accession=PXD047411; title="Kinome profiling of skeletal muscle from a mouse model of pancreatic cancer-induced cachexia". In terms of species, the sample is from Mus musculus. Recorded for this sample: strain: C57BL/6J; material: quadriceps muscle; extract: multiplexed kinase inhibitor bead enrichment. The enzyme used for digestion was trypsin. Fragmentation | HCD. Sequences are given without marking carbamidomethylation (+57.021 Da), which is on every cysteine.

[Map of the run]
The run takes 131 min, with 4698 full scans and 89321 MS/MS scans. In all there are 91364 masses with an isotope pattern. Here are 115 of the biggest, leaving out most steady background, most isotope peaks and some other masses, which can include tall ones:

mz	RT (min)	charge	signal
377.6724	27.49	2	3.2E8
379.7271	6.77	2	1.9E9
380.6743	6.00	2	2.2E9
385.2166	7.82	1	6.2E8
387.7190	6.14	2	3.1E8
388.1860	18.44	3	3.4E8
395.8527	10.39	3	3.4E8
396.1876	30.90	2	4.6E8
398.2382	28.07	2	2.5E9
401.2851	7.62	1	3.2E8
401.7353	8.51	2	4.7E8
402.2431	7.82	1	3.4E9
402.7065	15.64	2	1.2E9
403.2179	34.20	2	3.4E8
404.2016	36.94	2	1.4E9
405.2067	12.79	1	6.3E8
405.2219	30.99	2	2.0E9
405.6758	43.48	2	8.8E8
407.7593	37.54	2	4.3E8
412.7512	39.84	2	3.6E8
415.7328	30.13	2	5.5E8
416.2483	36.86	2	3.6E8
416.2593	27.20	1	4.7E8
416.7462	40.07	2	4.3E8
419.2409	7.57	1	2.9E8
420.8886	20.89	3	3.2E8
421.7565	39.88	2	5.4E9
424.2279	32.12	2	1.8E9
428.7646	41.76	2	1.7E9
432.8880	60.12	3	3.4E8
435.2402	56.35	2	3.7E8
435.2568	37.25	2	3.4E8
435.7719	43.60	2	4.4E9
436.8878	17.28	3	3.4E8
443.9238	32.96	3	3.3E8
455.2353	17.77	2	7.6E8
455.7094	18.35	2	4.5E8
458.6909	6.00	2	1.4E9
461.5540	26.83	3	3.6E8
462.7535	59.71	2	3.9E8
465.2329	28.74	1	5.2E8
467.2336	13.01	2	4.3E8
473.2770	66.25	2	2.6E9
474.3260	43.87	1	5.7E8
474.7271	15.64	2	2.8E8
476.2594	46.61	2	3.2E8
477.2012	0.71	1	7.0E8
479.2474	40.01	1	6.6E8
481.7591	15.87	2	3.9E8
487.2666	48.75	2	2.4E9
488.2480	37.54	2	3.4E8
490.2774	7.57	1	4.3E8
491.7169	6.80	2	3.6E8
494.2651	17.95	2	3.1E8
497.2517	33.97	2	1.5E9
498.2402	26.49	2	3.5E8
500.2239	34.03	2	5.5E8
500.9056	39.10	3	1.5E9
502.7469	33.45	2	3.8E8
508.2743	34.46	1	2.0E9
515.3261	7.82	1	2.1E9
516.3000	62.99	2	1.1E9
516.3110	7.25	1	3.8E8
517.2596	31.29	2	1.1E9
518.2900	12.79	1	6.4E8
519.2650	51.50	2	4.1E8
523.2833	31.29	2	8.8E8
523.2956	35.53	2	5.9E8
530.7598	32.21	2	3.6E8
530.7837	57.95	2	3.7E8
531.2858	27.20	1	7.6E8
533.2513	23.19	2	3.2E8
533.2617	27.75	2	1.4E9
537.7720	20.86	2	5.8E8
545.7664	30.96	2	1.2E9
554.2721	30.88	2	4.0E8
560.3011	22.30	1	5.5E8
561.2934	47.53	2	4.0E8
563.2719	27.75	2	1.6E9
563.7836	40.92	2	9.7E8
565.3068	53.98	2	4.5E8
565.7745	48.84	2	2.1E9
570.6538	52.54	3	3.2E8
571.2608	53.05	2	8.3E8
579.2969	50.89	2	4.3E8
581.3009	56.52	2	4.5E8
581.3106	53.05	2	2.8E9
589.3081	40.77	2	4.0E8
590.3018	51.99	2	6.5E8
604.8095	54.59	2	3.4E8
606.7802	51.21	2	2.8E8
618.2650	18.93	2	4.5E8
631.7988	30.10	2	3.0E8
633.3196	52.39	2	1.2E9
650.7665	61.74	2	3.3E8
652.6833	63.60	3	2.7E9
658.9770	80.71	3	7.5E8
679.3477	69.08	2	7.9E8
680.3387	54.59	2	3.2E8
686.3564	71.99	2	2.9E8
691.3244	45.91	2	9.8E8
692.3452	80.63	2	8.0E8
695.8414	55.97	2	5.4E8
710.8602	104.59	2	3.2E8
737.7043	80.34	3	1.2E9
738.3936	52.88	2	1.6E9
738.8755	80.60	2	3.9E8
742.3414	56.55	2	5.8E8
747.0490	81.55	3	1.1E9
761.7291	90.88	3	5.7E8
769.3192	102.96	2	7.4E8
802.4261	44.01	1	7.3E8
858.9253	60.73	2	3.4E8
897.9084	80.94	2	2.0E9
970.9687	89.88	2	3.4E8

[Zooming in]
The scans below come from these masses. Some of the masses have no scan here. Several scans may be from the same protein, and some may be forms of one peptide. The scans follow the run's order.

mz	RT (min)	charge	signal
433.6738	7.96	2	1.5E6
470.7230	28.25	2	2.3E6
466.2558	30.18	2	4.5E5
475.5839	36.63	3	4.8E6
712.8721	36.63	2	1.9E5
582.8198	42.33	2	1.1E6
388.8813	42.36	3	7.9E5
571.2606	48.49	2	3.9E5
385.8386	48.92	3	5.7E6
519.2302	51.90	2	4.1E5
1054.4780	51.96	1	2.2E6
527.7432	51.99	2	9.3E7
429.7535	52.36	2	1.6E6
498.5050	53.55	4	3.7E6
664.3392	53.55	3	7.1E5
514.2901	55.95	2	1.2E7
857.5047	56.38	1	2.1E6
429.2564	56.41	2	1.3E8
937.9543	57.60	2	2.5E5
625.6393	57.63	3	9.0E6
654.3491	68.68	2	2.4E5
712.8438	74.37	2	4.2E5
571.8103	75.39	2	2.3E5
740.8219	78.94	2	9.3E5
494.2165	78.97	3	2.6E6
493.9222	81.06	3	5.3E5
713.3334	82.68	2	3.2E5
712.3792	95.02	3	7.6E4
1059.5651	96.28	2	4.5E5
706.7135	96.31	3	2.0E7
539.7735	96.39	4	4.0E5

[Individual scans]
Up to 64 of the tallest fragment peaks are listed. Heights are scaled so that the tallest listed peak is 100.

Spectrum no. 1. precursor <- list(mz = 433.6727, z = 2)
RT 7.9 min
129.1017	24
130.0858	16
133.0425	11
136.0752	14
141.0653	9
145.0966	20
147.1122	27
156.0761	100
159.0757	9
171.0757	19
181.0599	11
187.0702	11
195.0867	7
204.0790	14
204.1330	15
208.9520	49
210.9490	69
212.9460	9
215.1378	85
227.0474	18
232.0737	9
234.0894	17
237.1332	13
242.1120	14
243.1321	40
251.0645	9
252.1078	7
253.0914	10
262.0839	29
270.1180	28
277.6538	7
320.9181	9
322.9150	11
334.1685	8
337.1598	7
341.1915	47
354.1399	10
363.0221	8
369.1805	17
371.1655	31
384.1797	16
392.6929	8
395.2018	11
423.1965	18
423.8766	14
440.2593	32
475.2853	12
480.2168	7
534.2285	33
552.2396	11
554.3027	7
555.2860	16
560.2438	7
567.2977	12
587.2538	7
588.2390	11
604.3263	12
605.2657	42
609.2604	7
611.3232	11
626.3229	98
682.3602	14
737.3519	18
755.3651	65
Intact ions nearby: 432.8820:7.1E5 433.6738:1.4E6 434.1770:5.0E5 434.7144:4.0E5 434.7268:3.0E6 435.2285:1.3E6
Fragment assignments:
* 133.0425 = Imm-C(cam)
* 136.0752 = Imm-Y
* 156.0761 = y1
* 234.0894 = a2
* 252.1078 = y2-H2O
* 253.0914 = y2-NH3
* 262.0839 = b2
* 270.1180 = y2
* 354.1399 = y3-NH3
* 371.1655 = y3
* 534.2285 = y4
* 587.2538 = y5-H2O
* 588.2390 = y5-NH3
* 605.2657 = y5
ID: TCAYTNH, 0.99
Protein: Glycogen phosphorylase, muscle form (Pygm, Q9WUB3) (or a close relative)

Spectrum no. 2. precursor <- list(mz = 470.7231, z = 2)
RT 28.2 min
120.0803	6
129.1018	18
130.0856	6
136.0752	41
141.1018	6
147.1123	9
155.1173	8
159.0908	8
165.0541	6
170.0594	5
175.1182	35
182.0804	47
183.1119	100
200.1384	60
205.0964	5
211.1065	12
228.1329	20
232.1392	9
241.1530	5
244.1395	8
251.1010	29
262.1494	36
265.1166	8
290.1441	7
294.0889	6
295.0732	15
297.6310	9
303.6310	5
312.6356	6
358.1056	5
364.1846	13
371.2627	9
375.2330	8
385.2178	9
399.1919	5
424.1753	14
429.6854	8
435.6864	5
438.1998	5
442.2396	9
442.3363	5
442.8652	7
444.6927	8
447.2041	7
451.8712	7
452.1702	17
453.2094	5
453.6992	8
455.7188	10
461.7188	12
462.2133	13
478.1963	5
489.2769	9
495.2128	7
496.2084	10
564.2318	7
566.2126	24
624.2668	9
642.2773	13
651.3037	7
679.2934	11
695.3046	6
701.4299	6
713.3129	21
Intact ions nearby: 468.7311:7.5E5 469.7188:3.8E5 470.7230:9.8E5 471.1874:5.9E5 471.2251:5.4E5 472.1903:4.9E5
Fragment assignments:
* 175.1182 = y1
* 200.1384 = a2
* 211.1065 = b2-NH3
* 228.1329 = b2
* 244.1395 = y2-H2O
* 262.1494 = y2
* 312.6356 = y5-H2O++
* 375.2330 = y3
* 424.1753 = a4
* 452.1702 = b4
* 461.7188 = parent-H2O++
* 462.2133 = parent-NH3++
* 489.2769 = y4
* 566.2126 = b5
* 624.2668 = y5-H2O
* 642.2773 = y5
* 651.3037 = a6
* 679.2934 = b6
* 695.3046 = y6-H2O
* 713.3129 = y6
ID: NLAENISR + an aluminium ion in place of three protons (+23.958 Da) (site open), 0.90
Protein: Glycogen phosphorylase, muscle form (Pygm, Q9WUB3) (or a close relative)

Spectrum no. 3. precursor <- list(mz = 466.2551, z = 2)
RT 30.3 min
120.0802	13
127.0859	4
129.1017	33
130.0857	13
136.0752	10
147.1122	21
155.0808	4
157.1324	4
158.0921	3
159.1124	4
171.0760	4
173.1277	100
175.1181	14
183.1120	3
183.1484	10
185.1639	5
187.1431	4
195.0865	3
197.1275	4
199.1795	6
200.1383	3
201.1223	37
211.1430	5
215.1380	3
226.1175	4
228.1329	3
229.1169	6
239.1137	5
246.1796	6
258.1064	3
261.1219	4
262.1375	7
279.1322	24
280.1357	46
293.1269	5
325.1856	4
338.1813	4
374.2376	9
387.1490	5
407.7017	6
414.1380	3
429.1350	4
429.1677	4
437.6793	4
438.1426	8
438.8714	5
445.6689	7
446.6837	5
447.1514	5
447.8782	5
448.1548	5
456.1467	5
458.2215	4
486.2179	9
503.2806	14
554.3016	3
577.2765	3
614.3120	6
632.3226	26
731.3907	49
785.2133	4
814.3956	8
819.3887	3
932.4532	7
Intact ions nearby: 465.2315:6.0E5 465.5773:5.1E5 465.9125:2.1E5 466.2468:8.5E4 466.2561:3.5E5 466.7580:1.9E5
Fragment assignments:
* 129.1017 = y1-H2O
* 130.0857 = y1-NH3
* 147.1122 = y1
* 173.1277 = a2
* 183.1120 = b2-H2O
* 201.1223 = b2
* 228.1329 = int. GAV
* 229.1169 = int. VE
* 246.1796 = y2
* 258.1064 = int. EGA
* 374.2376 = y4
* 387.1490 = int. EEGA
* 503.2806 = y5
* 614.3120 = y6-H2O
* 632.3226 = y6
* 731.3907 = y7
ID: SLVEEGAVK, 0.99
Protein: Glycogen phosphorylase, muscle form (Pygm, Q9WUB3)

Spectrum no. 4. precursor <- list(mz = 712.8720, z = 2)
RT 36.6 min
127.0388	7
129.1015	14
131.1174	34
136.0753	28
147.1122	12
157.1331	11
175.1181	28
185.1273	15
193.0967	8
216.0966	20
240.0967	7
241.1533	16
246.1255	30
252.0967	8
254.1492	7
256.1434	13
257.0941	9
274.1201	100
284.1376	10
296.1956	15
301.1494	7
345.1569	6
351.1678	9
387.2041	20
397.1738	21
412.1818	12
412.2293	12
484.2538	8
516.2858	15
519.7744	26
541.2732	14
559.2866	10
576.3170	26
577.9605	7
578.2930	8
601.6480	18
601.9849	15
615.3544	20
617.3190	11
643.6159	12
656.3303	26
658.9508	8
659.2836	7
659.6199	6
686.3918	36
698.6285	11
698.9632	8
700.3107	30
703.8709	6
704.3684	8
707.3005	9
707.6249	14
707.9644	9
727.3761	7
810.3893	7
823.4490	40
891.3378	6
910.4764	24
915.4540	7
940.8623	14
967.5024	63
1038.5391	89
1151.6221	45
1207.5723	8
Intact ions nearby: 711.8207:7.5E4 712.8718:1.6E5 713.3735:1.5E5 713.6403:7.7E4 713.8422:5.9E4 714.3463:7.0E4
Fragment assignments:
* 157.1331 = int. IA-CO
* 175.1181 = y1
* 185.1273 = int. IA
* 216.0966 = int. AGS
* 246.1255 = a2
* 274.1201 = b2
* 345.1569 = int. CIA
* 387.2041 = b3
* 412.2293 = y8++
* 484.2538 = y10++
* 516.2858 = y5
* 519.7744 = y11++
* 576.3170 = y12++
* 615.3544 = y6
* 656.3303 = y13++
* 686.3918 = y7
* 703.8709 = parent-H2O++
* 704.3684 = parent-H2O++ isotope
* 810.3893 = b8
* 823.4490 = y8
* 910.4764 = y9
* 967.5024 = y10
* 1038.5391 = y11
* 1151.6221 = y12
ID: LCIAGSHAVNGVAR, 0.99
Protein: Glycogen phosphorylase, muscle form (Pygm, Q9WUB3)

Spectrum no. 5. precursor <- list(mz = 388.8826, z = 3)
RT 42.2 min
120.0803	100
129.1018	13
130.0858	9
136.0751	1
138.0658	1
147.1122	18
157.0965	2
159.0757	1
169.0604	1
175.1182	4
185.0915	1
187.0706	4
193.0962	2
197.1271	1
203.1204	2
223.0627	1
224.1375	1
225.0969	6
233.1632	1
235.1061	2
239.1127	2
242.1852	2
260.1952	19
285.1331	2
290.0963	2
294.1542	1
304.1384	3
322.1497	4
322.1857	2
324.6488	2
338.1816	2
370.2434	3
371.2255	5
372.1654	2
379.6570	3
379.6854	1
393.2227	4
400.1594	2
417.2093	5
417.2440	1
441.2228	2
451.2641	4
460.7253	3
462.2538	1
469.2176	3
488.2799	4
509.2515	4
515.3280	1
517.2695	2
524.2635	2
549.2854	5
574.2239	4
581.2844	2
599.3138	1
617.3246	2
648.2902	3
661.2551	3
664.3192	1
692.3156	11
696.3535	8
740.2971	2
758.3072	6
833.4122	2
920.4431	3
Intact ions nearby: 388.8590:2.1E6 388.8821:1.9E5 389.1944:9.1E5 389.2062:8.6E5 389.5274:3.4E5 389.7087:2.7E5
Fragment assignments:
* 175.1182 = y1
* 239.1127 = b2
* 338.1816 = b3
* 417.2440 = y3
* 451.2641 = b4
* 488.2799 = y4
* 599.3138 = y5-H2O
* 617.3246 = y5
ID: HTVLPEALER, 0.90
Protein: Glycogen phosphorylase, muscle form (Pygm, Q9WUB3) (or a close relative)

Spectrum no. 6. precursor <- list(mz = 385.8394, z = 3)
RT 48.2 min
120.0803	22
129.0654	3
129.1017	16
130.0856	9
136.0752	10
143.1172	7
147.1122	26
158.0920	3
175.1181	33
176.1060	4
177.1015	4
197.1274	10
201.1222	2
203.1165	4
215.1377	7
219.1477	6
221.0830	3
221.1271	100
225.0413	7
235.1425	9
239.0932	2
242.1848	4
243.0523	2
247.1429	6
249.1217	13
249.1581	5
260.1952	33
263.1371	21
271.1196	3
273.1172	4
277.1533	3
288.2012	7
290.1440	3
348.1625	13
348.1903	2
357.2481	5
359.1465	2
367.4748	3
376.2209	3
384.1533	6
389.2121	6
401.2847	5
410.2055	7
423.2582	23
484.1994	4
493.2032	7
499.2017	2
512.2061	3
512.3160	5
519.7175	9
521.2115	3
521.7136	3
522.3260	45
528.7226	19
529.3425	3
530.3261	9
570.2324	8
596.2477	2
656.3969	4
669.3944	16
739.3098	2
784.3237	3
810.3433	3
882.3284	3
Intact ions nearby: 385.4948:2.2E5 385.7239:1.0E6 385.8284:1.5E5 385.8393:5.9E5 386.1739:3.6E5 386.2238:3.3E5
Fragment assignments:
* 120.0803 = Imm-F
* 143.1172 = a2
* 158.0920 = y1-NH3
* 175.1181 = y1
* 273.1172 = y2-NH3
* 290.1440 = y2
* 389.2121 = y3
* 484.1994 = y9-H2O++
* 493.2032 = y9++
* 519.7175 = y10-H2O++
* 528.7226 = y10++
ID: VAAAFPGDVDR and a calcium ion in place of two protons (+37.947 Da), position not fixed by the fragments, 0.90
Protein: Glycogen phosphorylase, muscle form (Pygm, Q9WUB3)

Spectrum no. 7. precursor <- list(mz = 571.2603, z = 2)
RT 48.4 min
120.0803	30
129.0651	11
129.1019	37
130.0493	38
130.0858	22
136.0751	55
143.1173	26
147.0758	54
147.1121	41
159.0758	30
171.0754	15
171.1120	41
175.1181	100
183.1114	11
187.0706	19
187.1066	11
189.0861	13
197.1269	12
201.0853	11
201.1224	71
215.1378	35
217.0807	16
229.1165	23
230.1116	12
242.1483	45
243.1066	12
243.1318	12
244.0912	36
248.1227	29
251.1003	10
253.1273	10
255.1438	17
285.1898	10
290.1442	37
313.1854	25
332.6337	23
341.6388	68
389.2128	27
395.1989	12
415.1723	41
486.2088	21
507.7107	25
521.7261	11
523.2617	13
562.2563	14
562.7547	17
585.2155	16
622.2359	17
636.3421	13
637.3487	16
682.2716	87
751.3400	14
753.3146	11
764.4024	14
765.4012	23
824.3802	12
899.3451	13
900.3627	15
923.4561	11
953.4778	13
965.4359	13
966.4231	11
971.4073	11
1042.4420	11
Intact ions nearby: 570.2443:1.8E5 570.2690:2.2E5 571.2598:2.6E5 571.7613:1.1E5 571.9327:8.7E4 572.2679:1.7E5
Compared with scan 6, the neutral mass is about 13.99 Da lighter. Shared peaks include scan 6's y1, y2 and y3. Shifted by that mass, divided by the ion's charge: scan 6's y9++ to 486.2088, y10++ to 521.7261.
Fragment assignments:
* 120.0803 = Imm-F
* 143.1173 = a2
* 171.1120 = b2
* 175.1181 = y1
* 242.1483 = b3
* 285.1898 = a4
* 290.1442 = y2
* 313.1854 = b4
* 332.6337 = y6-H2O++
* 341.6388 = y6++
* 389.2128 = y3
* 415.1723 = y7++
* 486.2088 = y9++
* 521.7261 = y10++
* 562.2563 = parent-H2O++
* 562.7547 = parent-H2O++ isotope
* 585.2155 = y5
* 682.2716 = y6
* 753.3146 = b8
* 971.4073 = y9
* 1042.4420 = y10
ID: VAAAFPGDVDR with an aluminium ion in place of three protons (+23.958 Da); the site is not settled, 0.90
Protein: Glycogen phosphorylase, muscle form (Pygm, Q9WUB3)

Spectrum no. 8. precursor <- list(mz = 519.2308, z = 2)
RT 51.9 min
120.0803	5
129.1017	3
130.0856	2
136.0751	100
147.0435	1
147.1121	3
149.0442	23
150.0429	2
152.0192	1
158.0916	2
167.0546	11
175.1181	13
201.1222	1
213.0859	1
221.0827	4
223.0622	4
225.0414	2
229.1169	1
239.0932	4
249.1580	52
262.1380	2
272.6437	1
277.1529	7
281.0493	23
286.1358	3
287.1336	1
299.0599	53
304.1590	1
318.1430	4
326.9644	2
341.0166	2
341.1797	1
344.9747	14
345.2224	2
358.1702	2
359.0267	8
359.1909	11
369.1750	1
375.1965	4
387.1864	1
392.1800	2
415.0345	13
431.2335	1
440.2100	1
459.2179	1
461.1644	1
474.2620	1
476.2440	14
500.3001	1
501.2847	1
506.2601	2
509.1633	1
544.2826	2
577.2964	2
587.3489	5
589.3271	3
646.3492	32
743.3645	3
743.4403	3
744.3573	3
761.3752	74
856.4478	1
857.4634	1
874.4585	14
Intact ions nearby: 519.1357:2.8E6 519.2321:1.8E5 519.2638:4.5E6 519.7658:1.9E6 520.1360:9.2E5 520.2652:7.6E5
Fragment assignments:
* 120.0803 = Imm-F
* 129.1017 = y1-H2O
* 130.0856 = y1-NH3
* 147.1121 = y1
* 262.1380 = y2
* 318.1430 = a3
* 341.1797 = y3-H2O
* 359.1909 = y3
* 461.1644 = b4
* 506.2601 = y4
* 577.2964 = y5
ID: TN(-17.03)FDAFPDK, 0.35 / none of these, 0.65
Protein: Glycogen phosphorylase, muscle form (Pygm, Q9WUB3), if the peptide is right

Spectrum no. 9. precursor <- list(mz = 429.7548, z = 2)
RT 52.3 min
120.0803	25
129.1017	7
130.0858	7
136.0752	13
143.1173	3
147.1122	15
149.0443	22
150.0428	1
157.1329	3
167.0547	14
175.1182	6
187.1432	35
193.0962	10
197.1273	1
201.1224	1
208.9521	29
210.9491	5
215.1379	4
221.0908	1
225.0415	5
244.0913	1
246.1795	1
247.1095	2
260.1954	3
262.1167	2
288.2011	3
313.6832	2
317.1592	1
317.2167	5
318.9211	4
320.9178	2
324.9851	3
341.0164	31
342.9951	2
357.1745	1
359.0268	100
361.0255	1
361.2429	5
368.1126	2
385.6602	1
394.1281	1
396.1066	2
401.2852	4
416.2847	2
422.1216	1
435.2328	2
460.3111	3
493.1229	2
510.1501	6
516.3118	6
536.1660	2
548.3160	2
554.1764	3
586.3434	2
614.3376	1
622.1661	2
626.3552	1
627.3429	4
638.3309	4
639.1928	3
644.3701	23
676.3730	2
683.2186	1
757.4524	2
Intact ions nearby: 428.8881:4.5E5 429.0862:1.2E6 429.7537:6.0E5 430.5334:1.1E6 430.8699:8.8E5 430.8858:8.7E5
Fragment assignments:
* 175.1182 = y1
* 187.1432 = a2
* 197.1273 = b2-H2O
* 215.1379 = b2
* 288.2011 = y2
* 313.6832 = y5-H2O++
* 401.2852 = y3
* 516.3118 = y4
* 626.3552 = y5-H2O
* 627.3429 = y5-NH3
* 644.3701 = y5
* 757.4524 = y6
ID: TLQDIIR, 0.99
Protein: Glycogen phosphorylase, muscle form (Pygm, Q9WUB3) (or a close relative)

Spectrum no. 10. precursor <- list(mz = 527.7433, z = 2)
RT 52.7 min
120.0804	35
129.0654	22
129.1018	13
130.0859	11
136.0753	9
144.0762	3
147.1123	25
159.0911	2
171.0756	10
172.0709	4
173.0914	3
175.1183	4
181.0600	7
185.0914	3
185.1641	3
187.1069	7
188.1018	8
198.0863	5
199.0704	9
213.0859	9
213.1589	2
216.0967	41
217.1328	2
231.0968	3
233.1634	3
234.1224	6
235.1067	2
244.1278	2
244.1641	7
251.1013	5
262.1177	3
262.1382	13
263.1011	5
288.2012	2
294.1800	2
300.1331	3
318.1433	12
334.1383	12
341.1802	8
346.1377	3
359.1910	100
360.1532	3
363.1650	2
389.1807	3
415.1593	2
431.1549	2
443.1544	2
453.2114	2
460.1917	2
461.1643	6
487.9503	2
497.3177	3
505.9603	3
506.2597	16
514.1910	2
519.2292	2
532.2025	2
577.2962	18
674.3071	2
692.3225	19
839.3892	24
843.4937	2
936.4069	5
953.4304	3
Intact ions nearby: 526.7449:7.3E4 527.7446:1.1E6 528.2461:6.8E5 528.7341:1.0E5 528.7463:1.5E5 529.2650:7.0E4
Fragment assignments:
* 120.0804 = Imm-F
* 129.1018 = y1-H2O
* 130.0859 = y1-NH3
* 147.1123 = y1
* 185.0914 = int. PD-CO
* 188.1018 = a2
* 198.0863 = b2-H2O
* 199.0704 = b2-NH3
* 213.0859 = int. PD
* 216.0967 = b2
* 234.1224 = int. NF-CO
* 235.1067 = int. FD-CO
* 244.1278 = y2-H2O
* 262.1177 = int. NF
* 262.1382 = y2
* 263.1011 = int. FD
* 334.1383 = int. FDA
* 341.1802 = y3-H2O
* 346.1377 = b3-NH3
* 359.1910 = y3
* 360.1532 = int. FPD
* 363.1650 = b3
* 461.1643 = b4-NH3
* 506.2597 = y4
* 519.2292 = parent-NH3++
* 532.2025 = b5-NH3
* 577.2962 = y5
* 674.3071 = y6-H2O
* 692.3225 = y6
* 839.3892 = y7
* 936.4069 = y8-NH3
* 953.4304 = y8
ID: TNFDAFPDK, 0.99
Protein: Glycogen phosphorylase, muscle form (Pygm, Q9WUB3)

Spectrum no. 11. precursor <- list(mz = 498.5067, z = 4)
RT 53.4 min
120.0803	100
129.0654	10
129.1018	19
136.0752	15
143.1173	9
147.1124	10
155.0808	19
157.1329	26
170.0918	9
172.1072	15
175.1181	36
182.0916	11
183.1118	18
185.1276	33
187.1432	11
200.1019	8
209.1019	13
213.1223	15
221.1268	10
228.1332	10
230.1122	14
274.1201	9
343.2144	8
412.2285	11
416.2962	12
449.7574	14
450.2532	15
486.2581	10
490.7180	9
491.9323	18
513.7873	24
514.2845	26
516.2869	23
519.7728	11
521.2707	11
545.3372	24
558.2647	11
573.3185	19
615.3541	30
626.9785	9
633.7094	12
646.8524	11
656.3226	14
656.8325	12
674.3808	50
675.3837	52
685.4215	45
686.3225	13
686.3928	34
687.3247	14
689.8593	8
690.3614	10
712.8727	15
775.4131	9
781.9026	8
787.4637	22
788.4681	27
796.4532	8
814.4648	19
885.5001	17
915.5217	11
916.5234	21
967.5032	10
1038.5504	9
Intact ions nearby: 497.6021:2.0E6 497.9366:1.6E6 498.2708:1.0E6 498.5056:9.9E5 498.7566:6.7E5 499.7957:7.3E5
Against scan 4, the neutral mass is about 566.27 Da heavier. Shared peaks include scan 4's y1, y5, y6, y7, y8++, y10 and y11++.
Fragment assignments:
* 175.1181 = y1
* 228.1332 = b2
* 412.2285 = y8++
* 516.2869 = y5
* 519.7728 = y11++
* 521.2707 = y15+++
* 615.3541 = y6
* 686.3928 = y7
* 712.8727 = y14++
* 967.5032 = y10
ID: INMAHLCIAGSHAVNGVAR, 0.99
Protein: Glycogen phosphorylase, muscle form (Pygm, Q9WUB3)

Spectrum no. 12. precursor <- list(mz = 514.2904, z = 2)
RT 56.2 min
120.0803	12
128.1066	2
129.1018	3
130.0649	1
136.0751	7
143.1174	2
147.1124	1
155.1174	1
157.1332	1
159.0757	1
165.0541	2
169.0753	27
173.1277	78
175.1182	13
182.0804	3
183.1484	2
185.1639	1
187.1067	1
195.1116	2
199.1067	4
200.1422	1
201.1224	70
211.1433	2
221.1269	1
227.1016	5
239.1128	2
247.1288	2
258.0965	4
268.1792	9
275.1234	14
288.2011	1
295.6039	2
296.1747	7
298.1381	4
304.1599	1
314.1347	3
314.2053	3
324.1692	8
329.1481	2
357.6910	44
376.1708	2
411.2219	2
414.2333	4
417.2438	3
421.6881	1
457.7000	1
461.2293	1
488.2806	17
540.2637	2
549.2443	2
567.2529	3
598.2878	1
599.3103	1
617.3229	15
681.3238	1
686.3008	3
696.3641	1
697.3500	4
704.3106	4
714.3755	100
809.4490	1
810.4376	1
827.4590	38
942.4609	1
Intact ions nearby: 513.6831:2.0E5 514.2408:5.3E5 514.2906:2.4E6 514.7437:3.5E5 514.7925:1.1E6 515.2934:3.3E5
Against scan 5, this peptide measures about 137.06 Da lighter. Shared peaks include that scan's y1, y3, y4 and y5. Shifted by that mass: that scan's b3 to 201.1224 (b2 here), b4 to 314.2053 (b3 here).
Fragment assignments:
* 173.1277 = a2
* 175.1182 = y1
* 183.1484 = int. LP-CO
* 199.1067 = int. PE-CO
* 201.1224 = b2
* 211.1433 = int. LP
* 227.1016 = int. PE
* 298.1381 = int. PEA
* 304.1599 = y2
* 314.2053 = b3
* 357.6910 = y6++
* 411.2219 = int. LPEA
* 414.2333 = y7++
* 417.2438 = y3
* 488.2806 = y4
* 540.2637 = int. PEALE
* 599.3103 = y5-H2O
* 617.3229 = y5
* 696.3641 = y6-H2O
* 697.3500 = y6-NH3
* 714.3755 = y6
* 809.4490 = y7-H2O
* 810.4376 = y7-NH3
* 827.4590 = y7
ID: TVLPEALER, 0.99
Protein: Glycogen phosphorylase, muscle form (Pygm, Q9WUB3) (or a close relative)

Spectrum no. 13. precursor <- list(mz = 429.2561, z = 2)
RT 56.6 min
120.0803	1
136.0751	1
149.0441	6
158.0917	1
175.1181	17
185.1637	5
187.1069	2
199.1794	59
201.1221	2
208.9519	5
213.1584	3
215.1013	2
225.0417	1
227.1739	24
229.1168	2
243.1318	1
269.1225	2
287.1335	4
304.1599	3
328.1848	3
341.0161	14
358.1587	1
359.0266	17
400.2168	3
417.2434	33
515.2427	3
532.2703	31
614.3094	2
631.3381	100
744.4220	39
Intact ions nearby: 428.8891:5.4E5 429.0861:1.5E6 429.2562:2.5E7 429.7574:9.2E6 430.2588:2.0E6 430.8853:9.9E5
Fragment assignments:
* 158.0917 = y1-NH3
* 175.1181 = y1
* 185.1637 = int. LV-CO
* 187.1069 = int. VD-CO
* 199.1794 = a2
* 201.1221 = int. DL-CO
* 213.1584 = int. LV
* 215.1013 = int. VD
* 227.1739 = b2
* 229.1168 = int. DL
* 243.1318 = int. LE
* 287.1335 = y2-NH3
* 304.1599 = y2
* 328.1848 = int. LVD
* 358.1587 = int. DLE
* 400.2168 = y3-NH3
* 417.2434 = y3
* 515.2427 = y4-NH3
* 532.2703 = y4
* 614.3094 = y5-NH3
* 631.3381 = y5
* 744.4220 = y6
ID: ILVDLER, 0.98
Protein: Glycogen phosphorylase, muscle form (Pygm, Q9WUB3)

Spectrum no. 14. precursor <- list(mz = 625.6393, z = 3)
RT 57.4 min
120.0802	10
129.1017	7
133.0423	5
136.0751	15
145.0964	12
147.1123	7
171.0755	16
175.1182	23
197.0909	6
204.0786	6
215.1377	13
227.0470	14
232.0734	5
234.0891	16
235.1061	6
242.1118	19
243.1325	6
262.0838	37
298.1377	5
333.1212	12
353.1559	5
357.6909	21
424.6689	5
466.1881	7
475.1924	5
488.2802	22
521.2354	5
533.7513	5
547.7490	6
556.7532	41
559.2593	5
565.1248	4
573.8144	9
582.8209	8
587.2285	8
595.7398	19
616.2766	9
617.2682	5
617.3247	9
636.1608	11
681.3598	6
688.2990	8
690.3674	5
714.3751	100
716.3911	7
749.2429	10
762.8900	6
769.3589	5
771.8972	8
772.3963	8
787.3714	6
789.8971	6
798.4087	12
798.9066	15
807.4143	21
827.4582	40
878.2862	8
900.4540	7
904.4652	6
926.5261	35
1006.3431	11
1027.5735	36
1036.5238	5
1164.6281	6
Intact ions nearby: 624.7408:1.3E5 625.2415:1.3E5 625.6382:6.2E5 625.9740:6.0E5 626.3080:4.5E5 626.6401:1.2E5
Relative to scan 5, this peptide measures about 710.27 Da heavier. Shared peaks include that scan's y1, y4 and y5.
Fragment assignments:
* 133.0423 = Imm-C(cam)
* 136.0751 = Imm-Y
* 175.1182 = y1
* 204.0786 = int. CA-CO
* 215.1377 = int. LE-CO
* 232.0734 = int. CA
* 234.0891 = a2
* 235.1061 = int. AY
* 243.1325 = int. LE
* 262.0838 = b2
* 298.1377 = int. PEA
* 333.1212 = b3
* 353.1559 = int. TNH
* 357.6909 = y6++
* 424.6689 = b7++
* 466.1881 = b8-H2O++
* 475.1924 = b8++
* 488.2802 = y4
* 573.8144 = y10-H2O++
* 582.8209 = y10++
* 617.3247 = y5
* 681.3598 = y12-H2O++
* 690.3674 = y12++
* 714.3751 = y6
* 762.8900 = y13-H2O++
* 771.8972 = y13++
* 772.3963 = y13++ isotope
* 798.4087 = y14-H2O++
* 798.9066 = y14-NH3++
* 807.4143 = y14++
* 827.4582 = y7
* 926.5261 = y8
* 1027.5735 = y9
* 1164.6281 = y10
ID: TCAYTNHTVLPEALER, 0.99
Protein: Glycogen phosphorylase, muscle form (Pygm, Q9WUB3) (or a close relative)

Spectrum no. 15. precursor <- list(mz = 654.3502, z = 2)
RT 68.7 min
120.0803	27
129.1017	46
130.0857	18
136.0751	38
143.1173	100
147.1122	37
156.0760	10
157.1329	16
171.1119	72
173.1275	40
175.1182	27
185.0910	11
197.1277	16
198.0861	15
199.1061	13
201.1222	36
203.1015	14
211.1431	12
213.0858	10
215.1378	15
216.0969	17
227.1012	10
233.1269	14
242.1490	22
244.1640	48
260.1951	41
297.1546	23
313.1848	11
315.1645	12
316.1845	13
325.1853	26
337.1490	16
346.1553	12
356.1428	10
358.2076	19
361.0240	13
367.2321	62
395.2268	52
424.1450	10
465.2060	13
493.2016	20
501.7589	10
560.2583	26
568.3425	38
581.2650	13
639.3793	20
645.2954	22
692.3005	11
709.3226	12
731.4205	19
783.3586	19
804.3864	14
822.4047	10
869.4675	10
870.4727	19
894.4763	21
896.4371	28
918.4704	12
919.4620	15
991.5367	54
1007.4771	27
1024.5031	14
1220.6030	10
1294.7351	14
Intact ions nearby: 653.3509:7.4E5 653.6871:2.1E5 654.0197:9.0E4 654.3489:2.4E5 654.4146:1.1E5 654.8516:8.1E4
Fragment assignments:
* 143.1173 = a2
* 171.1119 = b2
* 201.1222 = y2-H2O
* 313.1848 = int. AIQ
* 316.1845 = y3
* 395.2268 = b4-NH3
* 639.3793 = b6
* 783.3586 = y7
* 896.4371 = y8
* 1007.4771 = y9-NH3
* 1024.5031 = y9
ID: VAIQLNDTHPSL, 0.99
Protein: Glycogen phosphorylase, muscle form (Pygm, Q9WUB3)

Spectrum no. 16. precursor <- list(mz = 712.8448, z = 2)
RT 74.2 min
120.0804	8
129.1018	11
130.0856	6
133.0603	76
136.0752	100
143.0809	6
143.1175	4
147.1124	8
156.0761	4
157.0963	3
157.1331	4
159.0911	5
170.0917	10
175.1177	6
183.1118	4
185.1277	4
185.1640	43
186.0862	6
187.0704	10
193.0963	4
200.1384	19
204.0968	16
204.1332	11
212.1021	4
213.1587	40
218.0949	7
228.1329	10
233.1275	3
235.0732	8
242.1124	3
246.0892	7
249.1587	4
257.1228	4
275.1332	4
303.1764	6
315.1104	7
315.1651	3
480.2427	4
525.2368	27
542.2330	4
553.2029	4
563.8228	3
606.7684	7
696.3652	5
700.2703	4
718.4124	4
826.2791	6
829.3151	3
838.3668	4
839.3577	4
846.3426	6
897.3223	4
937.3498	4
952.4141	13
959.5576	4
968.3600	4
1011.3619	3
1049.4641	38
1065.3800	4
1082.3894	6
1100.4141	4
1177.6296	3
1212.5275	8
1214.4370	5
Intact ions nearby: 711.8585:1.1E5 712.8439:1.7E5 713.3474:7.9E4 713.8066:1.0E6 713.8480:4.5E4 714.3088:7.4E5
Fragment assignments:
* 120.0804 = Imm-F
* 129.1018 = y1-H2O
* 130.0856 = y1-NH3
* 136.0752 = Imm-Y
* 147.1124 = y1
* 185.1640 = a2
* 187.0704 = int. EG
* 204.1332 = y2
* 212.1021 = int. PN
* 213.1587 = b2
* 315.1651 = y3-H2O
* 480.2427 = y4
* 525.2368 = y9++
* 606.7684 = y10++
* 838.3668 = y7
* 952.4141 = y8
* 1049.4641 = y9
* 1212.5275 = y10
ID: VLYPND(-18.01)NFFEGK, 0.85 / none of these, 0.15
Protein: Glycogen phosphorylase, muscle form (Pygm, Q9WUB3) (or a close relative)

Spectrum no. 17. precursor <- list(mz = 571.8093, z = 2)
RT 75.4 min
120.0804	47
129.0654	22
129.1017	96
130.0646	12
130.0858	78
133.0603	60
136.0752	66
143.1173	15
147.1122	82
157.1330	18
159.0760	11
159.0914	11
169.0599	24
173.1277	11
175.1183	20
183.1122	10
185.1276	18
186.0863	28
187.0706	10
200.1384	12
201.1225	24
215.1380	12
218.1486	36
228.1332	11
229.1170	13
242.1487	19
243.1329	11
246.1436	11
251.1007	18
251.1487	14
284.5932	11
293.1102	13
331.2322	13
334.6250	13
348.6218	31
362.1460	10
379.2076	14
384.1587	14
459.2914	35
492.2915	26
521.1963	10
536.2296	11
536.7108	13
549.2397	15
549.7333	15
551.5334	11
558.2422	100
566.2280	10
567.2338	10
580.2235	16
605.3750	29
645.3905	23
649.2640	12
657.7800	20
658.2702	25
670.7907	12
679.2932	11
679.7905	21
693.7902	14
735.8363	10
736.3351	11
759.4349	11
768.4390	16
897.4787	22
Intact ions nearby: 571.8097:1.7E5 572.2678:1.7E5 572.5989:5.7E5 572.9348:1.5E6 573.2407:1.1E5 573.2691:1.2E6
Fragment assignments:
* 133.0603 = y1
* 136.0752 = Imm-Y
* 228.1332 = y2-H2O
* 229.1170 = y2-NH3
* 246.1436 = y2
* 251.1487 = b2
* 379.2076 = b3
* 492.2915 = b4
* 605.3750 = b5
* 768.4390 = b6
* 897.4787 = b7
ID: HLQIIYEIN, 0.99
Protein: Glycogen phosphorylase, muscle form (Pygm, Q9WUB3)

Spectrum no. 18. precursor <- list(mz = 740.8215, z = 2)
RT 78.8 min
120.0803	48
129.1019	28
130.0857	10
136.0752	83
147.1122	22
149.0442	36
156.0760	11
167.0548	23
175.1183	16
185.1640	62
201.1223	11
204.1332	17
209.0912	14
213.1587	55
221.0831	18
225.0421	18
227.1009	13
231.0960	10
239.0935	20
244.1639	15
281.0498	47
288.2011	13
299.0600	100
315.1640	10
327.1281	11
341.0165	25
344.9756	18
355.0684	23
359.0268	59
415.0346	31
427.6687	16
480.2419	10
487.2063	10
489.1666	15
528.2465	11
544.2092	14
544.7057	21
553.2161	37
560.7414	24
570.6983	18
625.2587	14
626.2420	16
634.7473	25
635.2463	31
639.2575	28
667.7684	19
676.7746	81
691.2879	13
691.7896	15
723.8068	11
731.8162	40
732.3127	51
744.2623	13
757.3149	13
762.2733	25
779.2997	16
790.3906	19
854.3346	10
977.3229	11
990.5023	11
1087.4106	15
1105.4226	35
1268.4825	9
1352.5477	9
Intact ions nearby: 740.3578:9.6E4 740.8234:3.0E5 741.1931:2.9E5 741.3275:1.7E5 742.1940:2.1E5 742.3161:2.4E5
Relative to scan 16, the neutral mass is about 55.95 Da heavier. Shared peaks include that scan's b2, y1, y2 and y4. Moved by the same mass, divided by the ion's charge: scan 16's y9 to 1105.4226, y9++ to 553.2161, y10 to 1268.4825, y10++ to 634.7473.
Fragment assignments:
* 120.0803 = Imm-F
* 129.1019 = y1-H2O
* 130.0857 = y1-NH3
* 136.0752 = Imm-Y
* 147.1122 = y1
* 185.1640 = a2
* 204.1332 = y2
* 213.1587 = b2
* 315.1640 = y3-H2O
* 480.2419 = y4
* 544.2092 = y9-H2O++
* 544.7057 = y9-NH3++
* 553.2161 = y9++
* 634.7473 = y10++
* 635.2463 = y10++ isotope
* 691.2879 = y11++
* 691.7896 = y11++ isotope
* 731.8162 = parent-H2O++
* 732.3127 = parent-NH3++
* 854.3346 = b7
* 1087.4106 = y9-H2O
* 1105.4226 = y9
* 1268.4825 = y10
ID: VLYPNDNFFEGK and a calcium ion in place of two protons (+37.947 Da), position not fixed by the fragments, 0.90
Protein: Glycogen phosphorylase, muscle form (Pygm, Q9WUB3) (or a close relative)

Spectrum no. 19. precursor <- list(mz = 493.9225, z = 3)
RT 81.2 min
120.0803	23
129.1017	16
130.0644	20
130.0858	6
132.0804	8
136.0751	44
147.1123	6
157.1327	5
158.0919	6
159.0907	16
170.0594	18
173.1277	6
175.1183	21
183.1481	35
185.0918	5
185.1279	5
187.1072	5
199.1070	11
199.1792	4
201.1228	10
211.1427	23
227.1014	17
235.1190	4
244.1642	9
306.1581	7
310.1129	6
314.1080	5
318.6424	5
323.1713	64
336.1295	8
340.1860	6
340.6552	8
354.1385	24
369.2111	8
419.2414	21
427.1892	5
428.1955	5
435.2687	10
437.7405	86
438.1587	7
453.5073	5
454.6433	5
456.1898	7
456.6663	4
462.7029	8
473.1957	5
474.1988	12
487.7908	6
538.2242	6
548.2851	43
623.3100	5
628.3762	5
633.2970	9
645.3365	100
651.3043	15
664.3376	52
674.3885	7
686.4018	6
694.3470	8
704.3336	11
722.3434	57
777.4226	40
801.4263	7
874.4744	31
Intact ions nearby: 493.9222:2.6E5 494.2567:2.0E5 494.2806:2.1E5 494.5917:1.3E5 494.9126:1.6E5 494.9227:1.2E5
Fragment assignments:
* 158.0919 = y1-NH3
* 175.1183 = y1
* 306.1581 = y2
* 323.1713 = y5++
* 336.1295 = b3-H2O
* 340.1860 = int. IPE
* 354.1385 = b3
* 369.2111 = int. PSLA
* 419.2414 = y3
* 538.2242 = b5
* 548.2851 = y4
* 623.3100 = a6
* 633.2970 = b6-H2O
* 645.3365 = y5
* 651.3043 = b6
* 694.3470 = a7
* 704.3336 = b7-H2O
* 722.3434 = b7
ID: DTHPSLAIPELMR, 0.99
Protein: Glycogen phosphorylase, muscle form (Pygm, Q9WUB3)

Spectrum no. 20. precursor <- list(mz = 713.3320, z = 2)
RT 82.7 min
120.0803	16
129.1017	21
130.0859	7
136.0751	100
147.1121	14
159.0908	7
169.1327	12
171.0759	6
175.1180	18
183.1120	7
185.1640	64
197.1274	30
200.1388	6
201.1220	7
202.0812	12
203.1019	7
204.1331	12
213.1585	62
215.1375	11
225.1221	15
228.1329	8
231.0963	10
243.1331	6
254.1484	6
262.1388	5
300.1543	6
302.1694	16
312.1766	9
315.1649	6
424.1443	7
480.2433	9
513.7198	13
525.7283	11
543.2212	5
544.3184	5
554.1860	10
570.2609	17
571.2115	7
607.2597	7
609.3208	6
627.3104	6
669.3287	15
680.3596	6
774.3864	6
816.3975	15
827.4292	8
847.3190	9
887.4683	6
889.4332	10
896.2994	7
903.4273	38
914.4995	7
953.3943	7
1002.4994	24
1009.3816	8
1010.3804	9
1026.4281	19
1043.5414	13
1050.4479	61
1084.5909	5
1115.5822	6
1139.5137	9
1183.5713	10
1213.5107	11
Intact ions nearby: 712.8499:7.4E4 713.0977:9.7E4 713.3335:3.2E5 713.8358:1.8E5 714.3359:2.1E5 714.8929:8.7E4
Fragment assignments:
* 120.0803 = Imm-F
* 129.1017 = y1-H2O
* 130.0859 = y1-NH3
* 136.0751 = Imm-Y
* 147.1121 = y1
* 185.1640 = a2
* 204.1331 = y2
* 213.1585 = b2
* 315.1649 = y3-H2O
* 424.1443 = int. PN(-17.03)DN
* 480.2433 = y4
* 525.7283 = y9++
* 571.2115 = int. PN(-17.03)DNF
* 607.2597 = y10++
* 627.3104 = y5
* 953.3943 = y8
* 1050.4479 = y9
* 1213.5107 = y10
ID: VLYPN(-17.03)DNFFEGK, 0.35 / VLYPNDN(-17.03)FFEGK, 0.35 / none of these, 0.30
Protein: Glycogen phosphorylase, muscle form (Pygm, Q9WUB3) (or a close relative), if the peptide is right

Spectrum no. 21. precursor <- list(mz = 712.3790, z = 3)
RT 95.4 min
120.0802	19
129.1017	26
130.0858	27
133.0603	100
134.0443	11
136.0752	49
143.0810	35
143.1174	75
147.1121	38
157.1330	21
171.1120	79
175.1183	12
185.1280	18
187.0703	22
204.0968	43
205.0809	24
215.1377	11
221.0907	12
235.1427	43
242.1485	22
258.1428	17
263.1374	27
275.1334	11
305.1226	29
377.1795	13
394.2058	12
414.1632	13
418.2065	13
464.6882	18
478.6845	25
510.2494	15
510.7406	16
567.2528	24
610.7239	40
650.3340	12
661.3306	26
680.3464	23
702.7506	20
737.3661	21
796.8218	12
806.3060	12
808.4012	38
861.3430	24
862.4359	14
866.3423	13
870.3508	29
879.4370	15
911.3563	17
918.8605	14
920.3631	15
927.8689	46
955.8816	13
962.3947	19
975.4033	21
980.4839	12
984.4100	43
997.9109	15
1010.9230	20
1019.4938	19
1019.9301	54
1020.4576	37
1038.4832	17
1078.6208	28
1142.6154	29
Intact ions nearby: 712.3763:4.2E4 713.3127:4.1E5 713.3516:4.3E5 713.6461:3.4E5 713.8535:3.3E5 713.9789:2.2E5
Fragment assignments:
* 143.1174 = a2
* 171.1120 = b2
* 175.1183 = y1
* 305.1226 = y2-NH3
* 418.2065 = y3-NH3
* 661.3306 = y5
* 1078.6208 = y10-CH4SO
* 1142.6154 = y10
ID: VAIQLNDTHPSLAIPELM(+15.99)R isolated at M+1, 0.15 / VAIQLN(+0.98)DTHPSLAIPELM(+15.99)R, 0.10 / none of these, 0.75
Protein: Glycogen phosphorylase, muscle form (Pygm, Q9WUB3), if the peptide is right

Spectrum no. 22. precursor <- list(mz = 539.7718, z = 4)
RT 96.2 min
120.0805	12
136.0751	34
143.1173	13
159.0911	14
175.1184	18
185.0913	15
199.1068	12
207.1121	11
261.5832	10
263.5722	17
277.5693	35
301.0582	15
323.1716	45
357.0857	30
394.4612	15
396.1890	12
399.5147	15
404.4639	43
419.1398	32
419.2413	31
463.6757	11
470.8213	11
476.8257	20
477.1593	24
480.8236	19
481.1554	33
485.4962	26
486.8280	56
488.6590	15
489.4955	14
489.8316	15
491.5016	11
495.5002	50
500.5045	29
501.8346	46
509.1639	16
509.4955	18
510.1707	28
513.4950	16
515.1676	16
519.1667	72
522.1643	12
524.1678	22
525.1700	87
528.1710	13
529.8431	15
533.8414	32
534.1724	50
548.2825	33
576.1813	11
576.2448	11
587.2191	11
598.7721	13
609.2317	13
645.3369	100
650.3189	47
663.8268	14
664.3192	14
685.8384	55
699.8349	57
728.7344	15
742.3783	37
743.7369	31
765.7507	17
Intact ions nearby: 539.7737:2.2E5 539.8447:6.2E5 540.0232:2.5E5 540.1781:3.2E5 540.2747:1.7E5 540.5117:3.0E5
Fragment assignments:
* 143.1173 = a2
* 175.1184 = y1
* 323.1716 = y5++
* 419.2413 = y3
* 548.2825 = y4
* 598.7721 = b11-H2O++
* 645.3369 = y5
* 664.3192 = b12++
* 699.8349 = b13++
ID: VAIQLNDTHPSLAIPELMR and a calcium ion in place of two protons (+37.947 Da), position not fixed by the fragments, 0.40 / none of these, 0.60
Protein: Glycogen phosphorylase, muscle form (Pygm, Q9WUB3), if the peptide is right

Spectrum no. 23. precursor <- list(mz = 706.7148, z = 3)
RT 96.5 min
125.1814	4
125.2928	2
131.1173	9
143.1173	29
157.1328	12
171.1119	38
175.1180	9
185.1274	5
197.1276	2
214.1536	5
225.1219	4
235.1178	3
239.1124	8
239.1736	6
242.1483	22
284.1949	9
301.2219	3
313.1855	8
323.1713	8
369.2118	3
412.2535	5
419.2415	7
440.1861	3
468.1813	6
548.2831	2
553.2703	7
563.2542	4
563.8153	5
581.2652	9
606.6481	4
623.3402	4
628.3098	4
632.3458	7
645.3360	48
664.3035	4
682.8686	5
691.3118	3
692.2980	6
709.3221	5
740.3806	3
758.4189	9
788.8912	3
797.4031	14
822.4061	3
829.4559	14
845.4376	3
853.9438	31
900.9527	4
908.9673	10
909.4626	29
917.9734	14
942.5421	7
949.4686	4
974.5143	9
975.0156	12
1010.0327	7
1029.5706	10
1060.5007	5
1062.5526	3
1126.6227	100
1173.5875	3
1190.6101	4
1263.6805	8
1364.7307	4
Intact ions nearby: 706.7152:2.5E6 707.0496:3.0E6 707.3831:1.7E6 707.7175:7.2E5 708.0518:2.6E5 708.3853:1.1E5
Against scan 19, the neutral mass is about 638.38 Da heavier. The peaks in common include scan 19's y1, y3, y4, y5 and y5++.
Fragment assignments:
* 143.1173 = a2
* 157.1328 = int. AI-CO
* 171.1119 = b2
* 175.1180 = y1
* 185.1274 = int. AI
* 214.1536 = int. IQ-CO
* 235.1178 = int. HP
* 239.1124 = int. TH
* 242.1483 = int. IQ
* 284.1949 = b3
* 313.1855 = int. AIQ
* 323.1713 = y5++
* 369.2118 = int. PSLA
* 412.2535 = b4
* 419.2415 = y3
* 468.1813 = int. NDTH
* 548.2831 = y4
* 563.8153 = y10++
* 623.3402 = y11-H2O++
* 628.3098 = y5-NH3
* 632.3458 = y11++
* 645.3360 = y5
* 682.8686 = y12++
* 740.3806 = y13++
* 758.4189 = y6
* 788.8912 = y14-NH3++
* 797.4031 = y14++
* 829.4559 = y7
* 845.4376 = y15-NH3++
* 853.9438 = y15++
* 908.9673 = y16-H2O++
* 909.4626 = y16-NH3++
* 917.9734 = y16++
* 942.5421 = y8
* 974.5143 = y17++
* 975.0156 = y17++ isotope
* 1010.0327 = y18++
* 1029.5706 = y9
* 1126.6227 = y10
* 1263.6805 = y11
* 1364.7307 = y12
ID: VAIQLNDTHPSLAIPELMR, 0.99
Protein: Glycogen phosphorylase, muscle form (Pygm, Q9WUB3)

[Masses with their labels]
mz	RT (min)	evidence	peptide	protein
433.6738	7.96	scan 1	TCAYTNH	Pygm (or a close relative)
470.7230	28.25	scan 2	NLAENISR, carrying an aluminium ion in place of three protons (+23.958 Da) at an undetermined site	Pygm (or a close relative)
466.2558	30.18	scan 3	SLVEEGAVK	Pygm
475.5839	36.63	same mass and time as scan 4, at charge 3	LCIAGSHAVNGVAR	Pygm
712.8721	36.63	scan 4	LCIAGSHAVNGVAR	Pygm
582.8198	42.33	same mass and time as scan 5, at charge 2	HTVLPEALER	Pygm (or a close relative)
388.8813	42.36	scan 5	HTVLPEALER	Pygm (or a close relative)
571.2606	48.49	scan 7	VAAAFPGDVDR with an aluminium ion in place of three protons (+23.958 Da) (unlocalised)	Pygm
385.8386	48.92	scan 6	VAAAFPGDVDR with a calcium ion in place of two protons (+37.947 Da) (unlocalised)	Pygm
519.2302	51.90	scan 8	TN(-17.03)FDAFPDK (only a guess)	Pygm, if the peptide is right
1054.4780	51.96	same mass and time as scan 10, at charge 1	TNFDAFPDK	Pygm
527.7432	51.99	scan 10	TNFDAFPDK	Pygm
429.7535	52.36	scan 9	TLQDIIR	Pygm (or a close relative)
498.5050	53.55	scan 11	INMAHLCIAGSHAVNGVAR	Pygm
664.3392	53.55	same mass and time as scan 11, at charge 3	INMAHLCIAGSHAVNGVAR	Pygm
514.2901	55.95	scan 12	TVLPEALER	Pygm (or a close relative)
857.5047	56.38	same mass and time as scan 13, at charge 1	ILVDLER	Pygm
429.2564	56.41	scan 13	ILVDLER	Pygm
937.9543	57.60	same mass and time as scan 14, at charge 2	TCAYTNHTVLPEALER	Pygm (or a close relative)
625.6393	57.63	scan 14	TCAYTNHTVLPEALER	Pygm (or a close relative)
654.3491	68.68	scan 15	VAIQLNDTHPSL	Pygm
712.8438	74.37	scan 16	VLYPND(-18.01)NFFEGK	Pygm (or a close relative)
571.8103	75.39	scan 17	HLQIIYEIN	Pygm
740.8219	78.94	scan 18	VLYPNDNFFEGK, carrying a calcium ion in place of two protons (+37.947 Da) at an undetermined site	Pygm (or a close relative)
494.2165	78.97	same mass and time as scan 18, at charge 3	VLYPNDNFFEGK with a calcium ion in place of two protons (+37.947 Da); the site is not settled	Pygm (or a close relative)
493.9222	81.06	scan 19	DTHPSLAIPELMR	Pygm
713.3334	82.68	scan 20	VLYPN(-17.03)DNFFEGK (only a guess)	Pygm (or a close relative), if the peptide is right
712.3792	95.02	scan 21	VAIQLNDTHPSLAIPELM(+15.99)R isolated at M+1 (only a guess)	Pygm, if the peptide is right
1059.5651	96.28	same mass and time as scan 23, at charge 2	VAIQLNDTHPSLAIPELMR	Pygm
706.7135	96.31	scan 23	VAIQLNDTHPSLAIPELMR	Pygm
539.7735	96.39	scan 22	VAIQLNDTHPSLAIPELMR with a calcium ion in place of two protons (+37.947 Da) (unlocalised) (only a guess)	Pygm, if the peptide is right

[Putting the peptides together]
- Scans 1, 2, 3, 4, 5, 6, 7, 9, 10, 11, 12, 13, 14, 15, 16, 17, 18, 19 and 23: 17 peptides of Glycogen phosphorylase, muscle form (Pygm, Q9WUB3). These scans cover residues 271-290, 304-310, 325-359, 372-387, 400-408, 415-425, 430-438 and 440-458 of its 842 residues. 7 of the peptides could also come from a close relative. Scans 8, 20, 21 and 22 may belong here too.